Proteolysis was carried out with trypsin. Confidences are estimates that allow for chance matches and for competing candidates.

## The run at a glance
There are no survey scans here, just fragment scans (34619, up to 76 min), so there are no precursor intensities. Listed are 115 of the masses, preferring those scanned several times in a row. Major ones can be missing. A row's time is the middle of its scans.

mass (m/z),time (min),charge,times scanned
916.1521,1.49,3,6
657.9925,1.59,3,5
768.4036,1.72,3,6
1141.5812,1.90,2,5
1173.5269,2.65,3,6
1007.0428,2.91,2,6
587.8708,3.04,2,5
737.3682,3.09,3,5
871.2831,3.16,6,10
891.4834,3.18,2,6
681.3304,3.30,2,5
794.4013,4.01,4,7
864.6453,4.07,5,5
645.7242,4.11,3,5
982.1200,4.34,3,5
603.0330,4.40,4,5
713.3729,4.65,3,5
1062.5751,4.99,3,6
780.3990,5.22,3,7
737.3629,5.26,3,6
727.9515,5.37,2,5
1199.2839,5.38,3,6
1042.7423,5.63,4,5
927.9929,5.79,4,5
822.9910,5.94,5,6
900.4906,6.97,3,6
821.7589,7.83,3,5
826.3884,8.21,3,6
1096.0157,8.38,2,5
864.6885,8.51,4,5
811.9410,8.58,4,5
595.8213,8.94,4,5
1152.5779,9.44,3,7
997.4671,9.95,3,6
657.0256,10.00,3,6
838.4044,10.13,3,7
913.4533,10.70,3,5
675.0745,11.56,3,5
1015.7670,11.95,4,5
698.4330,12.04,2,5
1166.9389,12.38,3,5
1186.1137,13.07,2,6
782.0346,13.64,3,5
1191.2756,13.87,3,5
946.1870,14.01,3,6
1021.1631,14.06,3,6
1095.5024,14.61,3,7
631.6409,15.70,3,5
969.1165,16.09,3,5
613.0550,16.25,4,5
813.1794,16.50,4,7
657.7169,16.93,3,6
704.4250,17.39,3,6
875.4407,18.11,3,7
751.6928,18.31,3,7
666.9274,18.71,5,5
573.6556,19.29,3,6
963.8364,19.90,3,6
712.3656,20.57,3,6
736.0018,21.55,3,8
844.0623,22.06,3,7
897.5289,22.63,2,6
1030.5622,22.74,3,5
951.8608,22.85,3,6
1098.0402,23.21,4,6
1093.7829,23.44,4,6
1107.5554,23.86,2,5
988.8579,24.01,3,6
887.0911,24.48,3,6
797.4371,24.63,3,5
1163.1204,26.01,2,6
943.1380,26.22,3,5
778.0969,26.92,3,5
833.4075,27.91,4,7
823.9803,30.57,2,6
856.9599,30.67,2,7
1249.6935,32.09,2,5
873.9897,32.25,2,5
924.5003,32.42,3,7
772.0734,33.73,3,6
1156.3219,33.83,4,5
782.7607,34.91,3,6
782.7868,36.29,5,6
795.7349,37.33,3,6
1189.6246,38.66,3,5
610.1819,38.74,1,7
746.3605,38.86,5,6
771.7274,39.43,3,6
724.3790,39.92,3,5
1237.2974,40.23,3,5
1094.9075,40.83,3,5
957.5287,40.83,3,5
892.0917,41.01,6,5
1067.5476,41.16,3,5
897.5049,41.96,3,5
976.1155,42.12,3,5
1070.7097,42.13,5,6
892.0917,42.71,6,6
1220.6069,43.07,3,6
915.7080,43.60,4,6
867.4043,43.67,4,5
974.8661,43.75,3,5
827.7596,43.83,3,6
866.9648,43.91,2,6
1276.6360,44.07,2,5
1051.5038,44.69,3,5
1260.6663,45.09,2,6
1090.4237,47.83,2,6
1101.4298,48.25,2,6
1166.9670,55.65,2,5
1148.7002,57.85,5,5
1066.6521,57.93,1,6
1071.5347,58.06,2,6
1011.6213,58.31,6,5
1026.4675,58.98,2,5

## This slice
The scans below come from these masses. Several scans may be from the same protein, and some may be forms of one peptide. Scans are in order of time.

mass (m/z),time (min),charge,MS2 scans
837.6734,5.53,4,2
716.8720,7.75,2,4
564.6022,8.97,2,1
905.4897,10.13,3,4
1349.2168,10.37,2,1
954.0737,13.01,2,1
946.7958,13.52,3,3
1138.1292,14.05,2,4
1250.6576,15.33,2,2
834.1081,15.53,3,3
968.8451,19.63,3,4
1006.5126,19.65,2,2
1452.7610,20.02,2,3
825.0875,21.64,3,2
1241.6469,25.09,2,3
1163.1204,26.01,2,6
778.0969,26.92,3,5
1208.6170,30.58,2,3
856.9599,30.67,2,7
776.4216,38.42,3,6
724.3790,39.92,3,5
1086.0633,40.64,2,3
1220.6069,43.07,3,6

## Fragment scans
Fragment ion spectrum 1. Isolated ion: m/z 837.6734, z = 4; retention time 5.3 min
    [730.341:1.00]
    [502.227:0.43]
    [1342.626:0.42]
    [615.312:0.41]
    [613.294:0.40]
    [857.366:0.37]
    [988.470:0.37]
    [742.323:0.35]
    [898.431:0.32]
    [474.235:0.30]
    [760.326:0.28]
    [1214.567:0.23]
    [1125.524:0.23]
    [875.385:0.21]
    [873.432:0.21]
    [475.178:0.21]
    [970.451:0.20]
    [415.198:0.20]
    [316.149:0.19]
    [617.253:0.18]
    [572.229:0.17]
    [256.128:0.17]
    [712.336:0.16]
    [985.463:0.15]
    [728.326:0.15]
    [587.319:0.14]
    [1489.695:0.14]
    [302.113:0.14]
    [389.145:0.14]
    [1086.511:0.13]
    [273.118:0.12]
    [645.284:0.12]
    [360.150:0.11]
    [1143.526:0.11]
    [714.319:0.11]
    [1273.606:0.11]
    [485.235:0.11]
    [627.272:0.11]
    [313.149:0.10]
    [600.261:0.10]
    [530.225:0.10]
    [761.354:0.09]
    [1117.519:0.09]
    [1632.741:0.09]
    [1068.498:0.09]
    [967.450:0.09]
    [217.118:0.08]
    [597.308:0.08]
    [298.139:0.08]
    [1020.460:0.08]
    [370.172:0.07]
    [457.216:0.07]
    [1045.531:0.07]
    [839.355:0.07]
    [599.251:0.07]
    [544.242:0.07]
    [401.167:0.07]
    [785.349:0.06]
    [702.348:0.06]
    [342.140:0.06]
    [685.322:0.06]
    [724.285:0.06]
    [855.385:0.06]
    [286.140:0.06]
Putative peptide: QNENELVALSVKEQYLPASENAPLPSSVFSS - tentative, 55%
Source protein: Glycine--tRNA ligase beta subunit (glyS, Q9ZKM9), if the peptide is right
Fragment ions:
- 613.294: y6
- 1489.695: y15
- 728.326: b6
- 898.431: b8
- 873.432: b15++

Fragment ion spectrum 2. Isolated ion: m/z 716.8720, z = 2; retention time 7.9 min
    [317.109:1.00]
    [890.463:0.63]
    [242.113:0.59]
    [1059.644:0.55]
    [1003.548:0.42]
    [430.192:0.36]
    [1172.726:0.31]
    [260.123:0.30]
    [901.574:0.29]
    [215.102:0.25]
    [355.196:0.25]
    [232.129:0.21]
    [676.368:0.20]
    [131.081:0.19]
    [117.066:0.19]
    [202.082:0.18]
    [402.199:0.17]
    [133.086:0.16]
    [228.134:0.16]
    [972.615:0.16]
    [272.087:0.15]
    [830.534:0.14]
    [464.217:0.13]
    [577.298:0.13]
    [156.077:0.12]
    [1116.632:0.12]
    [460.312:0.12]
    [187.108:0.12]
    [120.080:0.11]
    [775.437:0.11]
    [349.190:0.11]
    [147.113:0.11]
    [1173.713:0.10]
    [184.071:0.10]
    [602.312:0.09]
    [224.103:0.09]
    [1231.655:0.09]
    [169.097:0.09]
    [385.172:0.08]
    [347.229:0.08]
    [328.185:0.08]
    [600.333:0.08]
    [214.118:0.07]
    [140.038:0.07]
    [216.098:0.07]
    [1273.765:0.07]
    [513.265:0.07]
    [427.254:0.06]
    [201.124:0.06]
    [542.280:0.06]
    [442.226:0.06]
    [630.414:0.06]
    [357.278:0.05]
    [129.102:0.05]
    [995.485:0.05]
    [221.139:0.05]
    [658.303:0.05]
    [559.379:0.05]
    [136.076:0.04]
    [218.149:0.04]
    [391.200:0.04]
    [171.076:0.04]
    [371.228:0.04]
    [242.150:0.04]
Putative peptide: none found

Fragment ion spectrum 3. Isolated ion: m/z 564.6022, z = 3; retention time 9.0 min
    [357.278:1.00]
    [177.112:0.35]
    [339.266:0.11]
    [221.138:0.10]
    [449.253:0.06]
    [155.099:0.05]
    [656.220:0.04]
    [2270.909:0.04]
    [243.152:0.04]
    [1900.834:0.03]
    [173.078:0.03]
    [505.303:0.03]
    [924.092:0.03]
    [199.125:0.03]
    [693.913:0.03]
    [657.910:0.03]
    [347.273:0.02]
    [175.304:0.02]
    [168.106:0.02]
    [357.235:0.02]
Putative peptide: unidentified

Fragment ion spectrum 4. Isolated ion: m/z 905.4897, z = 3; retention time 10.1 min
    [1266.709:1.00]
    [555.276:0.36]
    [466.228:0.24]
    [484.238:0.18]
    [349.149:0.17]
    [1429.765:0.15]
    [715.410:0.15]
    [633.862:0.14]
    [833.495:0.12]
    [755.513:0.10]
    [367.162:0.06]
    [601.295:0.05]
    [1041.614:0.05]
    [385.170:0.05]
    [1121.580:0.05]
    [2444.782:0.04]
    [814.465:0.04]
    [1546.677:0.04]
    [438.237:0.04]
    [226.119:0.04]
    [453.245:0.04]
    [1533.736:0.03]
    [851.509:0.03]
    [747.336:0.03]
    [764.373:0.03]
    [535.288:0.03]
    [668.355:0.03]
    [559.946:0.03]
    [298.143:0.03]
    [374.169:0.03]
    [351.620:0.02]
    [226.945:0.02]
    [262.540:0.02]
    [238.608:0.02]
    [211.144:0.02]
Putative peptide: QVSSVALNPFELYPQNLVNLNVQK - tentative, 60%
Source protein: Phosphoglucosamine mutase (EC518_04465, A0A438XPM6), if the peptide is right
Fragment ions:
- 715.410: y6
- 814.465: y7
- 1041.614: y9
- 1266.709: y11
- 633.862: y11++
- 1429.765: y12
- 298.143: b3-NH3
- 385.170: b4-NH3
- 484.238: b5-NH3
- 555.276: b6-NH3
- 668.355: b7-NH3
- 226.119: internal PQ
- 374.169: internal PFE
- 453.245: internal PQNL

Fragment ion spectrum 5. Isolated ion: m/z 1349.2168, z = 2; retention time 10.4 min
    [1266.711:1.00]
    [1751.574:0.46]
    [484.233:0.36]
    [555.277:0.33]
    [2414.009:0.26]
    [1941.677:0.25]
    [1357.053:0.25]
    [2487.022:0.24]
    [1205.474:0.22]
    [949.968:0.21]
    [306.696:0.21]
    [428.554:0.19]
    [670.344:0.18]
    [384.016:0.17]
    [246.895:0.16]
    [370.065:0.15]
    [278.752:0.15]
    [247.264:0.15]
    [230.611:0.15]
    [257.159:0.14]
Putative peptide: (-17.03)-QVSSVALNPFELYPQNLVNLNVQK - tentative, 60%
Source protein: Phosphoglucosamine mutase (EC518_04465, A0A438XPM6), if the peptide is right
Fragment ions:
- 1266.711: y11
- 484.233: b5
- 555.277: b6
- 257.159: y2-H2O

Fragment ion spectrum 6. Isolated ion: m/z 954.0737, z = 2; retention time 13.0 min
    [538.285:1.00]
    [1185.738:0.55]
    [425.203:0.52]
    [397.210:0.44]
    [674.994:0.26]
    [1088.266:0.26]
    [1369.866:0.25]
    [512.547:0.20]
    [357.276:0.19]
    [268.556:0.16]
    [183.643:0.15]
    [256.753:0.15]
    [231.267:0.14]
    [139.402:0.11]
Putative peptide: (-17.03)-QEAIIIAPISALLHPLPK - tentative, 60%
Source protein: a variant or close relative of Transcription-repair-coupling factor (mfd, O26066), if the peptide is right
Fragment ions:
- 1185.738: y11
- 1369.866: y13
- 425.203: b4
- 538.285: b5
- 397.210: a4

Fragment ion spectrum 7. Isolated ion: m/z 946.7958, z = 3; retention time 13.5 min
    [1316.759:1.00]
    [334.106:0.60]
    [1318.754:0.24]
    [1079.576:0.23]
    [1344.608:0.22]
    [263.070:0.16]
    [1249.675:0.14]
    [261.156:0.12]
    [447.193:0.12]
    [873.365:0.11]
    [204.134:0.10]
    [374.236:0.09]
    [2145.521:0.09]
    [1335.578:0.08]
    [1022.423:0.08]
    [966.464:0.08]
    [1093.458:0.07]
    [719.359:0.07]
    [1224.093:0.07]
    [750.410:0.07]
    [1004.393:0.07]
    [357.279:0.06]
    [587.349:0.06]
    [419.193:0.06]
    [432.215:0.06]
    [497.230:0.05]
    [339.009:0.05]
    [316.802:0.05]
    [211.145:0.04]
Putative peptide: VGTM(+15.99)GNLSDMFTYGVGIDTLYNVINK - tentative, 60%; or VGTMGNLSDM(+15.99)FTYGVGIDTLYNVINK - speculative, 25%
The peaks do not settle the modification site.
Source protein: Outer membrane protein (AM496_06810, A0ABD4B4A8)
Fragment ions (first sequence):
- 261.156: y2
- 374.236: y3
- 587.349: y5
- 750.410: y6
- 1079.576: y9
- 1249.675: y11
- 1022.423: b10
- 873.365: b9-H2O
- 334.106: internal SDM

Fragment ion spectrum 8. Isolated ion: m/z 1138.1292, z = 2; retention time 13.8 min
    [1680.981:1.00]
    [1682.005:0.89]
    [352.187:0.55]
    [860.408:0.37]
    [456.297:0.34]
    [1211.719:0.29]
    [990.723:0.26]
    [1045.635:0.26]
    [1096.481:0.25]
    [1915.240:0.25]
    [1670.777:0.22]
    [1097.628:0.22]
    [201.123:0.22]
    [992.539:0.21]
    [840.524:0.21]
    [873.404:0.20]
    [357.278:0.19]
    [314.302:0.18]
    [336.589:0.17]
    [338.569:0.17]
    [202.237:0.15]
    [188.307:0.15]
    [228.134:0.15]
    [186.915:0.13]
Putative peptide: SIYAC(+57.02)PILFLQEGILTPIAR - good, 90%
Source protein: CTP synthase (pyrG, Q9ZM99)
Fragment ions:
- 456.297: y4
- 840.524: y8
- 1097.628: y10
- 1680.981: y15
- 201.123: b2

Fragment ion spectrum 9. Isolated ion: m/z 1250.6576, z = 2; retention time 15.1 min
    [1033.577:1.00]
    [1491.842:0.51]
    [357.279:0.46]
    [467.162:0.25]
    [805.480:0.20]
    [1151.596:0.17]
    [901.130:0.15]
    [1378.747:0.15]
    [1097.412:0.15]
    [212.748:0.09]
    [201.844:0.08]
Putative peptide: TLTSSFESGVITLMPMPSFTLIK - tentative, 60%
Source protein: Fumarate reductase iron-sulfur subunit (frdB, O06914), if the peptide is right
Fragment ions:
- 805.480: y7
- 1033.577: y9
- 1378.747: y12
- 1491.842: y13

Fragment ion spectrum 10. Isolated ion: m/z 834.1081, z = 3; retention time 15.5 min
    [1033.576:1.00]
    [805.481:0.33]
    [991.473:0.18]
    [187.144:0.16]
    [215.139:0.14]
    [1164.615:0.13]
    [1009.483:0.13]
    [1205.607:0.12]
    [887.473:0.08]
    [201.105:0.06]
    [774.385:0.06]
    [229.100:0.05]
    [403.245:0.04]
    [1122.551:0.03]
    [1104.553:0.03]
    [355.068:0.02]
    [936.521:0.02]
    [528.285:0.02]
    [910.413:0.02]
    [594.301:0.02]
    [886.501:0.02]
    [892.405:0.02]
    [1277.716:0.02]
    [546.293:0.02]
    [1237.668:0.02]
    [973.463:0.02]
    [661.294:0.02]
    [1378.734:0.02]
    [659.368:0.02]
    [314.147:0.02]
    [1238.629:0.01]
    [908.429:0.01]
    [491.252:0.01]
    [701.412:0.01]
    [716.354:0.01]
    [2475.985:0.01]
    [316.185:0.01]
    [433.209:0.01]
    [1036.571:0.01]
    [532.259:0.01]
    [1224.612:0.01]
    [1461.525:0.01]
Putative peptide: TLTSSFESGVITLMPMPSFTLIK - firm, 99%
Source protein: Fumarate reductase iron-sulfur subunit (frdB, O06914)
Fragment ions:
- 187.144: y3++
- 805.481: y7
- 403.245: y7++
- 936.521: y8
- 1033.576: y9
- 1164.615: y10
- 1378.734: y12
- 215.139: b2
- 316.185: b3
- 910.413: b9
- 1009.483: b10
- 892.405: b9-H2O
- 991.473: b10-H2O
- 1104.553: b11-H2O
- 1205.607: b12-H2O
- 201.105: internal MP-CO
- 229.100: internal MP
- 433.209: internal PSFT
- 546.293: internal PSFTL

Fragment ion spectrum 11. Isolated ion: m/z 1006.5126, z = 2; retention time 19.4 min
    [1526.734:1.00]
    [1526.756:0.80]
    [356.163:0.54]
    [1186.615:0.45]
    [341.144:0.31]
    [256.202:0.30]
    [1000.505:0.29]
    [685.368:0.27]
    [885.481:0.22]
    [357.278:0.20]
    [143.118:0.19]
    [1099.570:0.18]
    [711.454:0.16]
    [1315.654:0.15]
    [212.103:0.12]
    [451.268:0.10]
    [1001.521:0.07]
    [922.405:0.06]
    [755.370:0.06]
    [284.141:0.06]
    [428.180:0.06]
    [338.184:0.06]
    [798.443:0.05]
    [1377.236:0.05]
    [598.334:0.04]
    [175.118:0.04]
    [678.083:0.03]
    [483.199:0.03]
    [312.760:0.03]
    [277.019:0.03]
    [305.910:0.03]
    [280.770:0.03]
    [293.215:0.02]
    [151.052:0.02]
Putative peptide: C(+57.02)VLLPNESVDSLSFLYR - firm, 99%
Source protein: NADH-quinone oxidoreductase (DD776_06975, A0A438YY51)
Fragment ions:
- 175.118: y1
- 338.184: y2
- 451.268: y3
- 598.334: y4
- 685.368: y5
- 798.443: y6
- 885.481: y7
- 1000.505: y8
- 1099.570: y9
- 1186.615: y10
- 1315.654: y11
- 1526.756: y13
- 755.370: y13-NH3++
- 212.103: internal PN
- 341.144: internal PNE
- 428.180: internal PNES

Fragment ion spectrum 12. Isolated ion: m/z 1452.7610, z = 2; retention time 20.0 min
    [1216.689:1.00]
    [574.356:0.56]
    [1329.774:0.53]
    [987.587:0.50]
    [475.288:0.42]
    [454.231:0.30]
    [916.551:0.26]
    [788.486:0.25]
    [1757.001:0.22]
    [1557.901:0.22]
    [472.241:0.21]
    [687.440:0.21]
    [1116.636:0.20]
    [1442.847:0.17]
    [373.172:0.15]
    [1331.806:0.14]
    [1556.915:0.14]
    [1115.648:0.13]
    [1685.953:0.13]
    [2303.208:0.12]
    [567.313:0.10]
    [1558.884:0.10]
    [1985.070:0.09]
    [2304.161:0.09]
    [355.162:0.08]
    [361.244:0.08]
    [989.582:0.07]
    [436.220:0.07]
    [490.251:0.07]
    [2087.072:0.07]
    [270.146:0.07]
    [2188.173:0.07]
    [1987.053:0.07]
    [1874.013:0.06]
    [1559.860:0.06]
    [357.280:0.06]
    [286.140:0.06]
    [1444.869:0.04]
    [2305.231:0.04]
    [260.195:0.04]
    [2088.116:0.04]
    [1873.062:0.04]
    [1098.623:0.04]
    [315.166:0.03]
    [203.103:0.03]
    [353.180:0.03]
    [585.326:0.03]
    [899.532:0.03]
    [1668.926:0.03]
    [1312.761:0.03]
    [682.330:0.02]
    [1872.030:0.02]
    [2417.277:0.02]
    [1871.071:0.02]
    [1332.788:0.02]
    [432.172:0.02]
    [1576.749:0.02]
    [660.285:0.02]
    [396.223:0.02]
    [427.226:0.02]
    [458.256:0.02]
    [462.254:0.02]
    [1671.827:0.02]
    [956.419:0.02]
Putative peptide: TTTSVIDTTNDAQNLLTQAQTIVNTLK - firm, 99%
Source protein: HopQ (hopQ, Q3KRW4)
Fragment ions:
- 260.195: y2
- 361.244: y3
- 475.288: y4
- 574.356: y5
- 687.440: y6
- 788.486: y7
- 916.551: y8
- 987.587: y9
- 1115.648: y10
- 1216.689: y11
- 1329.774: y12
- 1442.847: y13
- 1556.915: y14
- 1985.070: y18
- 203.103: b2
- 490.251: b5
- 458.256: y4-NH3
- 1098.623: y10-NH3
- 1312.761: y12-NH3
- 286.140: b3-H2O
- 373.172: b4-H2O
- 472.241: b5-H2O
- 585.326: b6-H2O
- 1671.827: b16-NH3
- 462.254: a5
- 315.166: internal VNT
- 432.172: internal DTTN

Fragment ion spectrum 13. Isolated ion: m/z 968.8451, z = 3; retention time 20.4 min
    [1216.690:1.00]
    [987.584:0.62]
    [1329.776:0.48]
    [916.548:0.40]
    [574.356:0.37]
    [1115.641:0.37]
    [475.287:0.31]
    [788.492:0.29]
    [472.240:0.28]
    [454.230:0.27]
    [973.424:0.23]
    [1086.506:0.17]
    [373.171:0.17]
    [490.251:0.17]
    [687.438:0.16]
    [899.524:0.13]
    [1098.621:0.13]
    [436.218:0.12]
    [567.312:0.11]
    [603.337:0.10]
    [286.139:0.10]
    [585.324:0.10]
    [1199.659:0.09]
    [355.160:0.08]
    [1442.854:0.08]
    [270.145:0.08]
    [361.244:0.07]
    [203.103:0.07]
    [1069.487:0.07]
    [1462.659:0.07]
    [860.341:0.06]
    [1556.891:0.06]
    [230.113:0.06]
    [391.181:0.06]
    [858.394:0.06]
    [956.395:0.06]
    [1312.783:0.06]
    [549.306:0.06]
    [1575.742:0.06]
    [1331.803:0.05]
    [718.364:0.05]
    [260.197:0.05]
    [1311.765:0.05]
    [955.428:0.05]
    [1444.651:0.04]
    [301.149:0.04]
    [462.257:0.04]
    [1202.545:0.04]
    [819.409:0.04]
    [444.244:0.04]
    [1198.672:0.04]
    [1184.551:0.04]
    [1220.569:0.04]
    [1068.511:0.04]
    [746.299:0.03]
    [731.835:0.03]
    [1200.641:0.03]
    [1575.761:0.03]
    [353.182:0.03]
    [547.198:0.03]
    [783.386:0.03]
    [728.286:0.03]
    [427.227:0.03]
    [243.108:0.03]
Same neutral mass as scan 12, at another charge and at about the same time. Recurring here: that scan's y7, y8, y9, y10, y11, y12, y13 and y14.
Putative peptide: TTTSVIDTTNDAQNLLTQAQTIVNTLK - firm, 99%
Source protein: HopQ (hopQ, Q3KRW4)
Fragment ions:
- 260.197: y2
- 361.244: y3
- 475.287: y4
- 574.356: y5
- 687.438: y6
- 788.492: y7
- 916.548: y8
- 987.584: y9
- 1115.641: y10
- 1216.690: y11
- 1329.776: y12
- 1442.854: y13
- 1556.891: y14
- 203.103: b2
- 391.181: b4
- 490.251: b5
- 603.337: b6
- 718.364: b7
- 819.409: b8
- 1220.569: b12
- 1462.659: b14
- 1575.742: b15
- 899.524: y8-NH3
- 1098.621: y10-NH3
- 1198.672: y11-H2O
- 1199.659: y11-NH3
- 1311.765: y12-H2O
- 286.139: b3-H2O
- 373.171: b4-H2O
- 472.240: b5-H2O
- 585.324: b6-H2O
- 1202.545: b12-H2O
- 1444.651: b14-H2O
- 462.257: a5
- 230.113: internal TQ
- 243.108: internal QN
- 301.149: internal TQA
- 427.227: internal AQNL

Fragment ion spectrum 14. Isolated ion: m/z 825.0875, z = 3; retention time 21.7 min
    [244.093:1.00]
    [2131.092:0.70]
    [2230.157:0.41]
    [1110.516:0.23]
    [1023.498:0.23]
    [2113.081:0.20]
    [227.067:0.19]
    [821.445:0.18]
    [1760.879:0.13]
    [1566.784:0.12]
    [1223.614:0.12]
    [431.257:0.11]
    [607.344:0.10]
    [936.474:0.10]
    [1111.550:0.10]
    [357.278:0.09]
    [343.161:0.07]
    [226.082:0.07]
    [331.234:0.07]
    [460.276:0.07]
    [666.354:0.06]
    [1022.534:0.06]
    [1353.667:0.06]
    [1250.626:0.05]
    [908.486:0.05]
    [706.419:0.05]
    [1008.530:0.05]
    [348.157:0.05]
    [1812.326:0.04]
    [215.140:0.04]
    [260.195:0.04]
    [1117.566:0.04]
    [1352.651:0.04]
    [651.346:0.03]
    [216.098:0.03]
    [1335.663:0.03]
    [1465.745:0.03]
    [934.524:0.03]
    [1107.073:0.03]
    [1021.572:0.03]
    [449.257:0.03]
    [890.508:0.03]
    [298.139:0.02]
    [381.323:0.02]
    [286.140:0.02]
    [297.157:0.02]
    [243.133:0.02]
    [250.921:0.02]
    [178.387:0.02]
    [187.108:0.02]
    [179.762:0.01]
Putative peptide: DQVSGLLH(+57.02)TIELSSDDVFEAIK - good, 85%
Source protein: Cell shape-determining protein MreB (mreB, A0A2A6WC03)
Fragment ions:
- 260.195: y2
- 331.234: y3
- 460.276: y4
- 607.344: y5
- 706.419: y6
- 821.445: y7
- 936.474: y8
- 1023.498: y9
- 1110.516: y10
- 1223.614: y11
- 1352.651: y12
- 1465.745: y13
- 1566.784: y14
- 1760.879: y15
- 1022.534: y18++
- 2131.092: y19
- 2230.157: y20
- 244.093: b2
- 343.161: b3
- 1250.626: b11
- 2113.081: y19-H2O
- 1107.073: y20-NH3++
- 226.082: b2-H2O
- 227.067: b2-NH3
- 216.098: a2
- 187.108: internal VS
- 215.140: internal TI
- 243.133: internal IE
- 348.157: internal FEA

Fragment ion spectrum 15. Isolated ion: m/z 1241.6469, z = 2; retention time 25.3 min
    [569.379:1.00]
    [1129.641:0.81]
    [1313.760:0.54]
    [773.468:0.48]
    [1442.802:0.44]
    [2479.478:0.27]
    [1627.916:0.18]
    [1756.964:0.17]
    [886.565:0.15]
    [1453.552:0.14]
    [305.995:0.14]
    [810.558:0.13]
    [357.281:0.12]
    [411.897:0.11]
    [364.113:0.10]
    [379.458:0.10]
Putative peptide: YAYSELEALEAINEIGFPAIIR - good, 90%
Source protein: Carbamoyl phosphate synthase large chain (carB, A0A7K1P1C1)
Fragment ions:
- 569.379: y5
- 773.468: y7
- 1129.641: y10
- 1313.760: y12
- 1442.802: y13

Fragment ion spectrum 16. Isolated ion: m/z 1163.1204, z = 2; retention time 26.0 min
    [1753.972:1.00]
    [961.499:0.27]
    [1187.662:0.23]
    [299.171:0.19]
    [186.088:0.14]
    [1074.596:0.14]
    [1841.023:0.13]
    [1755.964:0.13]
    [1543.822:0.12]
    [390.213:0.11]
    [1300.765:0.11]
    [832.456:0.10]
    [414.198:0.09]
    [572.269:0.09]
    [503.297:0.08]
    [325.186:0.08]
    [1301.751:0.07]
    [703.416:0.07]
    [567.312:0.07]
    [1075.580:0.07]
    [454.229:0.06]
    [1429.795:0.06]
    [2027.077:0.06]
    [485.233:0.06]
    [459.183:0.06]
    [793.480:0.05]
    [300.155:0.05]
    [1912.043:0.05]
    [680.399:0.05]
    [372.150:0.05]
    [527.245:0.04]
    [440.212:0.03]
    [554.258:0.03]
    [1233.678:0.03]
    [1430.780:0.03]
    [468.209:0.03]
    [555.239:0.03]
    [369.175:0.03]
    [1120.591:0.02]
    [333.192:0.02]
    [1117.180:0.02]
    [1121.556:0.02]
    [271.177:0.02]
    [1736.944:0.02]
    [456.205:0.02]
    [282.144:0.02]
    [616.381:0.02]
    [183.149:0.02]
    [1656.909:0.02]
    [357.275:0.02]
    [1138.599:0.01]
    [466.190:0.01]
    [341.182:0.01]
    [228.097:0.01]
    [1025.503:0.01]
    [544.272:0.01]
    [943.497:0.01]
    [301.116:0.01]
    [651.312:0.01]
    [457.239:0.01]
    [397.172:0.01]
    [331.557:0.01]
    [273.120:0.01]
Putative peptide: NALDASPINEILIEESLLGWK - firm, 99%
Source protein: Carbamoyl phosphate synthase large chain (carB, A0A7K1P1C1)
Fragment ions:
- 333.192: y2
- 390.213: y3
- 503.297: y4
- 616.381: y5
- 703.416: y6
- 832.456: y7
- 961.499: y8
- 1074.596: y9
- 1187.662: y10
- 1300.765: y11
- 1429.795: y12
- 1543.822: y13
- 1656.909: y14
- 1753.972: y15
- 1841.023: y16
- 1912.043: y17
- 2027.077: y18
- 186.088: b2
- 299.171: b3
- 414.198: b4
- 485.233: b5
- 572.269: b6
- 1025.503: b10
- 943.497: y8-H2O
- 1736.944: y15-NH3
- 282.144: b3-NH3
- 397.172: b4-NH3
- 468.209: b5-NH3
- 554.258: b6-H2O
- 555.239: b6-NH3
- 651.312: b7-H2O
- 1121.556: b11-NH3
- 271.177: a3
- 457.239: a5
- 544.272: a6
- 300.155: internal ALD
- 325.186: internal PIN
- 454.229: internal PINE
- 567.312: internal PINEI
- 680.399: internal PINEIL

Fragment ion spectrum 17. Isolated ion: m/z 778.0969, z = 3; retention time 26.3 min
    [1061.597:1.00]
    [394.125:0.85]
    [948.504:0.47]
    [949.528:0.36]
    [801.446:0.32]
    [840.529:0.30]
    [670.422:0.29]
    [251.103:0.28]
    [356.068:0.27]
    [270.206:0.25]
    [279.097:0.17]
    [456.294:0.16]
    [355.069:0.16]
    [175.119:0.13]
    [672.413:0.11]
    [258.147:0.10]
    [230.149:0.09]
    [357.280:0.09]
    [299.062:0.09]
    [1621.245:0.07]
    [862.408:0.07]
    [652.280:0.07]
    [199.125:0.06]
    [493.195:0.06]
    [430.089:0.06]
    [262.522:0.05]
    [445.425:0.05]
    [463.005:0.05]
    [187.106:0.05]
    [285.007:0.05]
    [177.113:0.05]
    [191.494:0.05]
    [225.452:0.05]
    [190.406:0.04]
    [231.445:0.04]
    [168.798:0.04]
Putative peptide: (+57.02)-SIYAC(+57.02)PILFLQEGILTPIAR - speculative, 35%
Source protein: CTP synthase (pyrG, Q9ZM99), if the peptide is right
Fragment ions:
- 175.119: y1
- 456.294: y4
- 670.422: y6
- 840.529: y8
- 258.147: b2
- 652.280: b5
- 862.408: b7
- 230.149: a2

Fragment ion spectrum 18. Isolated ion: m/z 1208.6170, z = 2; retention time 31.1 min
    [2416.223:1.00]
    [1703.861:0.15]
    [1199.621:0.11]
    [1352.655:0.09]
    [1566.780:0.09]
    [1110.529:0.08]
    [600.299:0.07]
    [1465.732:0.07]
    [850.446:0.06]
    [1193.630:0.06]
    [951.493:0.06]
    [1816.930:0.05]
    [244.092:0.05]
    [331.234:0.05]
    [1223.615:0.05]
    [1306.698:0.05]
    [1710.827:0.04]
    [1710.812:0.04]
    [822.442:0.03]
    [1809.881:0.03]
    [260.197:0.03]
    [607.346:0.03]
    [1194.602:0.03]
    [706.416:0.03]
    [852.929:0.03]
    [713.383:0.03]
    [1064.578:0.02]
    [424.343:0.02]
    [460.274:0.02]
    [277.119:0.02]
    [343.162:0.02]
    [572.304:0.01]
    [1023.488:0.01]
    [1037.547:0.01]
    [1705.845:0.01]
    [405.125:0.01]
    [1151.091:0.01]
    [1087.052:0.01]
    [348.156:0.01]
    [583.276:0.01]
Relative to scan 14, this peptide measures about 57.02 Da lighter. The peaks in common include scan 14's y5, y6, y9, y10, y11, y12, y13 and y14. Moved by the same mass: scan 14's b11 to 1193.630, y15 to 1703.861.
Putative peptide: DQVSGLLHTIELSSDDVFEAIK - firm, 99%
Source protein: Cell shape-determining protein MreB (mreB, A0A2A6WC03)
Fragment ions:
- 260.197: y2
- 331.234: y3
- 460.274: y4
- 607.346: y5
- 706.416: y6
- 1023.488: y9
- 1110.529: y10
- 1223.615: y11
- 1352.655: y12
- 1465.732: y13
- 1566.780: y14
- 1703.861: y15
- 1816.930: y16
- 1037.547: y19++
- 1151.091: y21++
- 244.092: b2
- 343.162: b3
- 600.299: b6
- 713.383: b7
- 850.446: b8
- 951.493: b9
- 1064.578: b10
- 1193.630: b11
- 1306.698: b12
- 1710.812: b16
- 1809.881: b17
- 583.276: b6-NH3
- 572.304: a6
- 822.442: a8
- 1199.621: prec-H2O++
- 2416.223: prec
- 277.119: internal FE
- 348.156: internal FEA
- 405.125: internal SSDD

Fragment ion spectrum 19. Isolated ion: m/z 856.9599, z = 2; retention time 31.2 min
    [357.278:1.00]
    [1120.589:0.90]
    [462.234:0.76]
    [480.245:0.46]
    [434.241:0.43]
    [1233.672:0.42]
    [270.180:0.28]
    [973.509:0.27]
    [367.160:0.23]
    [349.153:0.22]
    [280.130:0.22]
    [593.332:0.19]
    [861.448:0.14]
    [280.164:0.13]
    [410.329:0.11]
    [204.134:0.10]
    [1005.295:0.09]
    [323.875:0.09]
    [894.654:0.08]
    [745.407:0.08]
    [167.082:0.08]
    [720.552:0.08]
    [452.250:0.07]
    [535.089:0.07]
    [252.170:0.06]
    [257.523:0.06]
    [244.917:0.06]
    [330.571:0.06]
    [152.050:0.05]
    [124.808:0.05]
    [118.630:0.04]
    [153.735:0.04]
Putative peptide: (-17.03)-QAPSIIFIDEIDAIGK - good, 90%
Source protein: ATP-dependent zinc metalloprotease FtsH (ftsH, P71408)
Fragment ions:
- 204.134: y2
- 745.407: y7
- 973.509: y9
- 1120.589: y10
- 1233.672: y11
- 280.130: b3
- 367.160: b4
- 480.245: b5
- 593.332: b6
- 349.153: b4-H2O
- 462.234: b5-H2O
- 452.250: a5

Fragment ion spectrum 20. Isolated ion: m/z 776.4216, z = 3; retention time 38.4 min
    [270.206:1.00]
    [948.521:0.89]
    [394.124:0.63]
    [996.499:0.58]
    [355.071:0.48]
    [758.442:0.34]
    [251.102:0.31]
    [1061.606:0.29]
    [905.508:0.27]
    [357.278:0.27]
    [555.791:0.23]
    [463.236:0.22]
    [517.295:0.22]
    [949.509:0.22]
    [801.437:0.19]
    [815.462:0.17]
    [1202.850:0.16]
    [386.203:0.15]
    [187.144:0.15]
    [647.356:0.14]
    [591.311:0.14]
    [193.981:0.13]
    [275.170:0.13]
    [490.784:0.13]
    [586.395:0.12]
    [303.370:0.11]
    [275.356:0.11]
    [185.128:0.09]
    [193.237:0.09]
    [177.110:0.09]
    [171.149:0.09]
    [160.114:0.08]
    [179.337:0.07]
Putative peptide: TPIAQEEVGALALEFGAIIEQK - tentative, 60%
Source protein: phosphoglycolate phosphatase (HG562_05915, A0AAE7TRI5), if the peptide is right
Fragment ions:
- 275.170: y2
- 517.295: y4
- 758.442: y7
- 905.508: y8
- 996.499: b10
- 386.203: y3-H2O

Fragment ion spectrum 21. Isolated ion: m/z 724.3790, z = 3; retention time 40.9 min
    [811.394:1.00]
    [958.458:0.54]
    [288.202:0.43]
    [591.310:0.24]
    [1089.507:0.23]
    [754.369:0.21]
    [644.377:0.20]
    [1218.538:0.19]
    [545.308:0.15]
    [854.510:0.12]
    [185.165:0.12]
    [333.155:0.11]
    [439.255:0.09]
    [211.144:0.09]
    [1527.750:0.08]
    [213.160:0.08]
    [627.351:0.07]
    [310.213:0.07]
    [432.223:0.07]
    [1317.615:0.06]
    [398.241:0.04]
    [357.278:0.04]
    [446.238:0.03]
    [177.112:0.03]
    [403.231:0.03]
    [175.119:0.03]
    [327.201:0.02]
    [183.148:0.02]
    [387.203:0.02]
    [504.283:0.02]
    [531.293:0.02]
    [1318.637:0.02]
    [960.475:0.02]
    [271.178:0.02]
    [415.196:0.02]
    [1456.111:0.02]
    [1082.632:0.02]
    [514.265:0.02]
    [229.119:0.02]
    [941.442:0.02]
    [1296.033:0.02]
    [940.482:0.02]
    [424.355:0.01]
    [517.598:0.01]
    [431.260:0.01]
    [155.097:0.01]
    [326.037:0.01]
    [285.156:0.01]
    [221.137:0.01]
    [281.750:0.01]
Putative peptide: IVNAFVPLVEMFGYSTDLR - firm, 99%
Source protein: Elongation factor G (fusA, P56002)
Fragment ions:
- 175.119: y1
- 288.202: y2
- 403.231: y3
- 504.283: y4
- 591.310: y5
- 754.369: y6
- 811.394: y7
- 958.458: y8
- 1089.507: y9
- 1218.538: y10
- 1317.615: y11
- 1527.750: y13
- 213.160: b2
- 327.201: b3
- 398.241: b4
- 545.308: b5
- 644.377: b6
- 854.510: b8
- 1082.632: b10
- 271.178: y2-NH3
- 941.442: y8-NH3
- 627.351: b6-NH3
- 185.165: a2
- 183.148: internal PL-CO
- 211.144: internal PL
- 229.119: internal VE
- 285.156: internal VNA
- 310.213: internal VPL
- 333.155: internal NAF
- 432.223: internal VNAF
- 439.255: internal PLVE

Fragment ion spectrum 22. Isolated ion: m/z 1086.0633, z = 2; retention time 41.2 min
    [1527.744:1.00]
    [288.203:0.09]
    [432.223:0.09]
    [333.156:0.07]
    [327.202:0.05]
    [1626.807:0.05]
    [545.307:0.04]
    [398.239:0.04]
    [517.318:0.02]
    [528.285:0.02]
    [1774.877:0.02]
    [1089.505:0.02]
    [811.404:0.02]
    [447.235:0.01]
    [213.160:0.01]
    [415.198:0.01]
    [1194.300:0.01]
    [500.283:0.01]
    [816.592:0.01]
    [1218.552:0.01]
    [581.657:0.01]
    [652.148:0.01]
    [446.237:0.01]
The same neutral mass as scan 21, in a different charge state and at about the same time. The peaks in common include scan 21's b3, b4, b5, y2, y7, y9, y10 and y13.
Putative peptide: IVNAFVPLVEMFGYSTDLR - firm, 99%
Source protein: Elongation factor G (fusA, P56002)
Fragment ions:
- 288.203: y2
- 811.404: y7
- 1089.505: y9
- 1218.552: y10
- 1527.744: y13
- 1626.807: y14
- 213.160: b2
- 327.202: b3
- 398.239: b4
- 545.307: b5
- 528.285: b5-NH3
- 333.156: internal NAF
- 432.223: internal VNAF

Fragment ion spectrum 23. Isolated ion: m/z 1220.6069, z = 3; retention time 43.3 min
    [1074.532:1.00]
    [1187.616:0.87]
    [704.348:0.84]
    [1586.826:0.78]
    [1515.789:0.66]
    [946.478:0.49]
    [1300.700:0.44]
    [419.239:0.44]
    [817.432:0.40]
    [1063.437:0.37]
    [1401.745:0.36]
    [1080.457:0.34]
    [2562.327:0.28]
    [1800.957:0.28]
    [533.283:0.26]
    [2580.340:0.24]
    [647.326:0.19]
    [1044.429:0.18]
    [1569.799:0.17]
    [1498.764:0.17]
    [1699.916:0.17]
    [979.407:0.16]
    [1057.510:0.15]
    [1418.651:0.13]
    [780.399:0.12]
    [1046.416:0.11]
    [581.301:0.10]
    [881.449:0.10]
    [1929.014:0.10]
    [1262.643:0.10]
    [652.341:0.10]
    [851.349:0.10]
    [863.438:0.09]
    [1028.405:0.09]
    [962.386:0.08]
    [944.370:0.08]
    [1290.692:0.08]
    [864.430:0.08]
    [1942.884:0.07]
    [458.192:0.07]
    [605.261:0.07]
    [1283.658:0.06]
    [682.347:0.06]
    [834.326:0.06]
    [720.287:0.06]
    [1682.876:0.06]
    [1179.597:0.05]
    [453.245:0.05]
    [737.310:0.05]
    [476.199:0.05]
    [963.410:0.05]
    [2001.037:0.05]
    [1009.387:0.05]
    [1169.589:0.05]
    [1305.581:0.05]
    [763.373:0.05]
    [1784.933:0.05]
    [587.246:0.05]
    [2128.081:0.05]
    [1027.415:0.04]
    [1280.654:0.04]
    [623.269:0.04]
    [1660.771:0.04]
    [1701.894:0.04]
Putative peptide: TSTADFNNQTPQINQAQTLANTLIQELGNNPFR - firm, 99%
Source protein: a variant or close relative of HopQ (hopQ, Q3KRW4)
Fragment ions:
- 419.239: y3
- 533.283: y4
- 647.326: y5
- 704.348: y6
- 817.432: y7
- 946.478: y8
- 1074.532: y9
- 1187.616: y10
- 1300.700: y11
- 1401.745: y12
- 1515.789: y13
- 1586.826: y14
- 1699.916: y15
- 1800.957: y16
- 1929.014: y17
- 2580.340: y23
- 1290.692: y23++
- 476.199: b5
- 623.269: b6
- 737.310: b7
- 851.349: b8
- 979.407: b9
- 1080.457: b10
- 1305.581: b12
- 1418.651: b13
- 1660.771: b15
- 1057.510: y9-NH3
- 1498.764: y13-NH3
- 1569.799: y14-NH3
- 1682.876: y15-NH3
- 2562.327: y23-H2O
- 458.192: b5-H2O
- 605.261: b6-H2O
- 720.287: b7-NH3
- 834.326: b8-NH3
- 962.386: b9-NH3
- 1063.437: b10-NH3
- 1942.884: b18-H2O
- 453.245: internal PQIN
- 581.301: internal PQINQ
- 652.341: internal PQINQA

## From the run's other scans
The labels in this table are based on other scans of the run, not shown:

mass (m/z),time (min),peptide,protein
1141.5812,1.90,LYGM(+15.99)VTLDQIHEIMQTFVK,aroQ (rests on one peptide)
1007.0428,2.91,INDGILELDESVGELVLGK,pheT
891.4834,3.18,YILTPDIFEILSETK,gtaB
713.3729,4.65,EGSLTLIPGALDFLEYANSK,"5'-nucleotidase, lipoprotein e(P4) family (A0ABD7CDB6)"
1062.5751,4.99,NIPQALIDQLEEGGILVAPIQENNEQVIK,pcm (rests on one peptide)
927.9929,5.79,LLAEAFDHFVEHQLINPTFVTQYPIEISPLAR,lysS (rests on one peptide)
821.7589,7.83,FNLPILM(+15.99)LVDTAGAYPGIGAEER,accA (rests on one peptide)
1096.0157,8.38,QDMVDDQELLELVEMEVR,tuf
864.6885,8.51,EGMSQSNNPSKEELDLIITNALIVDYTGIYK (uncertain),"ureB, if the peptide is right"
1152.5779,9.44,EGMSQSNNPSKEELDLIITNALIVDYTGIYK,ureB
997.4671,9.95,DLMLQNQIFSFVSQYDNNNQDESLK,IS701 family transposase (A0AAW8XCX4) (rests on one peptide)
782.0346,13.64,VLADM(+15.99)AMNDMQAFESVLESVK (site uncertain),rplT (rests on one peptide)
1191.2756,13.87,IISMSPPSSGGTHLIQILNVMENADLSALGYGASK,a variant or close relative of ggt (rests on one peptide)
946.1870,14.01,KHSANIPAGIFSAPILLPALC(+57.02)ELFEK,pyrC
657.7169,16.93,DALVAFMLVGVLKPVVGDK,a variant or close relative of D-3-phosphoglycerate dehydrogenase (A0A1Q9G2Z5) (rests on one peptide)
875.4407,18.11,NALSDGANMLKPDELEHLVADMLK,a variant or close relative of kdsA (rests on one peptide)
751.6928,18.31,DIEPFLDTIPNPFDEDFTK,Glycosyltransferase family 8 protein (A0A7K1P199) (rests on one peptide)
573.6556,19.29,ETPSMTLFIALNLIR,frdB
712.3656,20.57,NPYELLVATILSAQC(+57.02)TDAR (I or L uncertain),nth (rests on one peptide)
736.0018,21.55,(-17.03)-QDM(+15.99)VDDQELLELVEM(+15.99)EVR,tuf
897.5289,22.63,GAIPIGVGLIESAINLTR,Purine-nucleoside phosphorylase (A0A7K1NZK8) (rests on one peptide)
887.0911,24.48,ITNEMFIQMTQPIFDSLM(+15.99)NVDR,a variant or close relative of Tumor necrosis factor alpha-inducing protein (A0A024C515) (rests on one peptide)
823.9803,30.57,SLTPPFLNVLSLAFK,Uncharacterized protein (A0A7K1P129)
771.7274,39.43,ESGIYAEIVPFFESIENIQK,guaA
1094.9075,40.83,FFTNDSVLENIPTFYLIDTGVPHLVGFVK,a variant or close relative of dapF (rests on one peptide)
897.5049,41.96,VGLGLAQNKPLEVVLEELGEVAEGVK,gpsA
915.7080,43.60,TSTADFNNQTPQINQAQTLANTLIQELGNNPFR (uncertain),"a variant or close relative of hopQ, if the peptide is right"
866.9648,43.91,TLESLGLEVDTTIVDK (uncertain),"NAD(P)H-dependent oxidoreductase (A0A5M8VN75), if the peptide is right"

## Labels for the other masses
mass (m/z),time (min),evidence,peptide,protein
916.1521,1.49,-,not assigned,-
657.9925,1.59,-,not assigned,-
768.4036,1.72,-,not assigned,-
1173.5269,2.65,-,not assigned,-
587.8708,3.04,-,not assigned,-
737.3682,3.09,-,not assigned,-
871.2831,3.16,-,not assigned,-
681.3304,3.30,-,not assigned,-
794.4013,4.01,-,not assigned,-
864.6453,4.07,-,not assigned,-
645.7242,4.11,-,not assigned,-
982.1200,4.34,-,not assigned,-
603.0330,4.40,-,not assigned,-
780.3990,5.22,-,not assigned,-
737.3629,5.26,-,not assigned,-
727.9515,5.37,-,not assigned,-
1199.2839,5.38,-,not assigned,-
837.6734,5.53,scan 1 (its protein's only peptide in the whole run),QNENELVALSVKEQYLPASENAPLPSSVFSS (uncertain),"glyS, if the peptide is right (rests on one peptide)"
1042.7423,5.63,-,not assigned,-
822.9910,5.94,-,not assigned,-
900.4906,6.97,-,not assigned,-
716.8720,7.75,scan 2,not assigned,-
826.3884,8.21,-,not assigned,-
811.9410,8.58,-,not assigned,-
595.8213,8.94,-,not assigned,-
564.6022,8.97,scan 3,not assigned,-
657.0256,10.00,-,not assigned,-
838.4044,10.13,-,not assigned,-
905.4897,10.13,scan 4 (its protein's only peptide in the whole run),QVSSVALNPFELYPQNLVNLNVQK (uncertain),"Phosphoglucosamine mutase (A0A438XPM6), if the peptide is right (rests on one peptide)"
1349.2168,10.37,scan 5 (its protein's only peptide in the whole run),(-17.03)-QVSSVALNPFELYPQNLVNLNVQK (uncertain),"Phosphoglucosamine mutase (A0A438XPM6), if the peptide is right (rests on one peptide)"
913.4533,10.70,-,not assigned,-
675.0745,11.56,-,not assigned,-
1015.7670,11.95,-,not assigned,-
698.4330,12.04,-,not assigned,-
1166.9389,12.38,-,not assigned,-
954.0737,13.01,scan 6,(-17.03)-QEAIIIAPISALLHPLPK (uncertain),"a variant or close relative of mfd, if the peptide is right"
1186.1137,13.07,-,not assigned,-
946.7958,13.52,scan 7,VGTM(+15.99)GNLSDMFTYGVGIDTLYNVINK (site uncertain),Outer membrane protein (A0ABD4B4A8)
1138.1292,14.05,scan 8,SIYAC(+57.02)PILFLQEGILTPIAR,pyrG
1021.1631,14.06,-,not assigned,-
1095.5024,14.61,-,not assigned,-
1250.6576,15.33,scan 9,TLTSSFESGVITLMPMPSFTLIK (uncertain),"frdB, if the peptide is right"
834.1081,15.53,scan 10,TLTSSFESGVITLMPMPSFTLIK,frdB
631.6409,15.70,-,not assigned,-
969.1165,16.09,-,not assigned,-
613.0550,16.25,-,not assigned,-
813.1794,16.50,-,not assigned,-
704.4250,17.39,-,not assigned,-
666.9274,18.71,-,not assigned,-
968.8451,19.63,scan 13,TTTSVIDTTNDAQNLLTQAQTIVNTLK,hopQ
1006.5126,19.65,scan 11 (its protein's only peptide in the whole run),C(+57.02)VLLPNESVDSLSFLYR,NADH-quinone oxidoreductase (A0A438YY51) (rests on one peptide)
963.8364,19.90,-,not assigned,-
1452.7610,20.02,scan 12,TTTSVIDTTNDAQNLLTQAQTIVNTLK,hopQ
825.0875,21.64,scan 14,DQVSGLLH(+57.02)TIELSSDDVFEAIK,mreB
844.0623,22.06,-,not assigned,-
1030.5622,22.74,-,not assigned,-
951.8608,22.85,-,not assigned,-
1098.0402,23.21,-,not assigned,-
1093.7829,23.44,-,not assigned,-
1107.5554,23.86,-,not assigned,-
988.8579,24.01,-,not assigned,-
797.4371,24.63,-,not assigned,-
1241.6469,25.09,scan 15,YAYSELEALEAINEIGFPAIIR,carB
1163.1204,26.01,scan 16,NALDASPINEILIEESLLGWK,carB
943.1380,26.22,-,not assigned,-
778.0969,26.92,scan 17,(+57.02)-SIYAC(+57.02)PILFLQEGILTPIAR (only a guess),"pyrG, if the peptide is right"
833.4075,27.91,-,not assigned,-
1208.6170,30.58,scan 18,DQVSGLLHTIELSSDDVFEAIK,mreB
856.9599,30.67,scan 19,(-17.03)-QAPSIIFIDEIDAIGK,ftsH
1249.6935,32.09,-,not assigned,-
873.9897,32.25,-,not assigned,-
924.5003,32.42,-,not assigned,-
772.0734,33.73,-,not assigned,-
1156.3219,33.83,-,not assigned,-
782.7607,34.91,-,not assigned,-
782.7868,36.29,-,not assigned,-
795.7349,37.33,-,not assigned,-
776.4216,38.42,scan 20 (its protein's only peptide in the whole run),TPIAQEEVGALALEFGAIIEQK (uncertain),"phosphoglycolate phosphatase (A0AAE7TRI5), if the peptide is right (rests on one peptide)"
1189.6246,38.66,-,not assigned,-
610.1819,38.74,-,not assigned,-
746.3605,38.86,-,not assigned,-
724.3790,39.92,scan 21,IVNAFVPLVEMFGYSTDLR,fusA
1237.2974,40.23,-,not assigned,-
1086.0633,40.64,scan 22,IVNAFVPLVEMFGYSTDLR,fusA
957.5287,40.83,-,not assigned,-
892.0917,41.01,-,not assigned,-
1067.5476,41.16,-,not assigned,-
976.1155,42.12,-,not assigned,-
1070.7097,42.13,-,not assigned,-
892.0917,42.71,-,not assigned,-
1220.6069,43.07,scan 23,TSTADFNNQTPQINQAQTLANTLIQELGNNPFR,a variant or close relative of hopQ
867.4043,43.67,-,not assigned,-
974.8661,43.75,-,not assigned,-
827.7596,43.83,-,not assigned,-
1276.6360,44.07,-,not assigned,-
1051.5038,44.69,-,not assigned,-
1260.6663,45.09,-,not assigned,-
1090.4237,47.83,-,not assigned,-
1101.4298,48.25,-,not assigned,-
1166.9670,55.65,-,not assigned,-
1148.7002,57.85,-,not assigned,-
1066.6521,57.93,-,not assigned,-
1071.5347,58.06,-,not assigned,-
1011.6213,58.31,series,"probably an ethoxylated polymer, in a series 44.026 Da apart in neutral mass",-
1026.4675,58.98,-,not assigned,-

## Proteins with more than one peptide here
- Scans 12, 13 and 23: 2 peptides of HopQ (hopQ, Q3KRW4) or of its close relatives.
- Scans 15 and 16: 2 peptides of Carbamoyl phosphate synthase large chain (carB, A0A7K1P1C1). These scans cover residues 146-167 and 192-212 of its 1085 residues.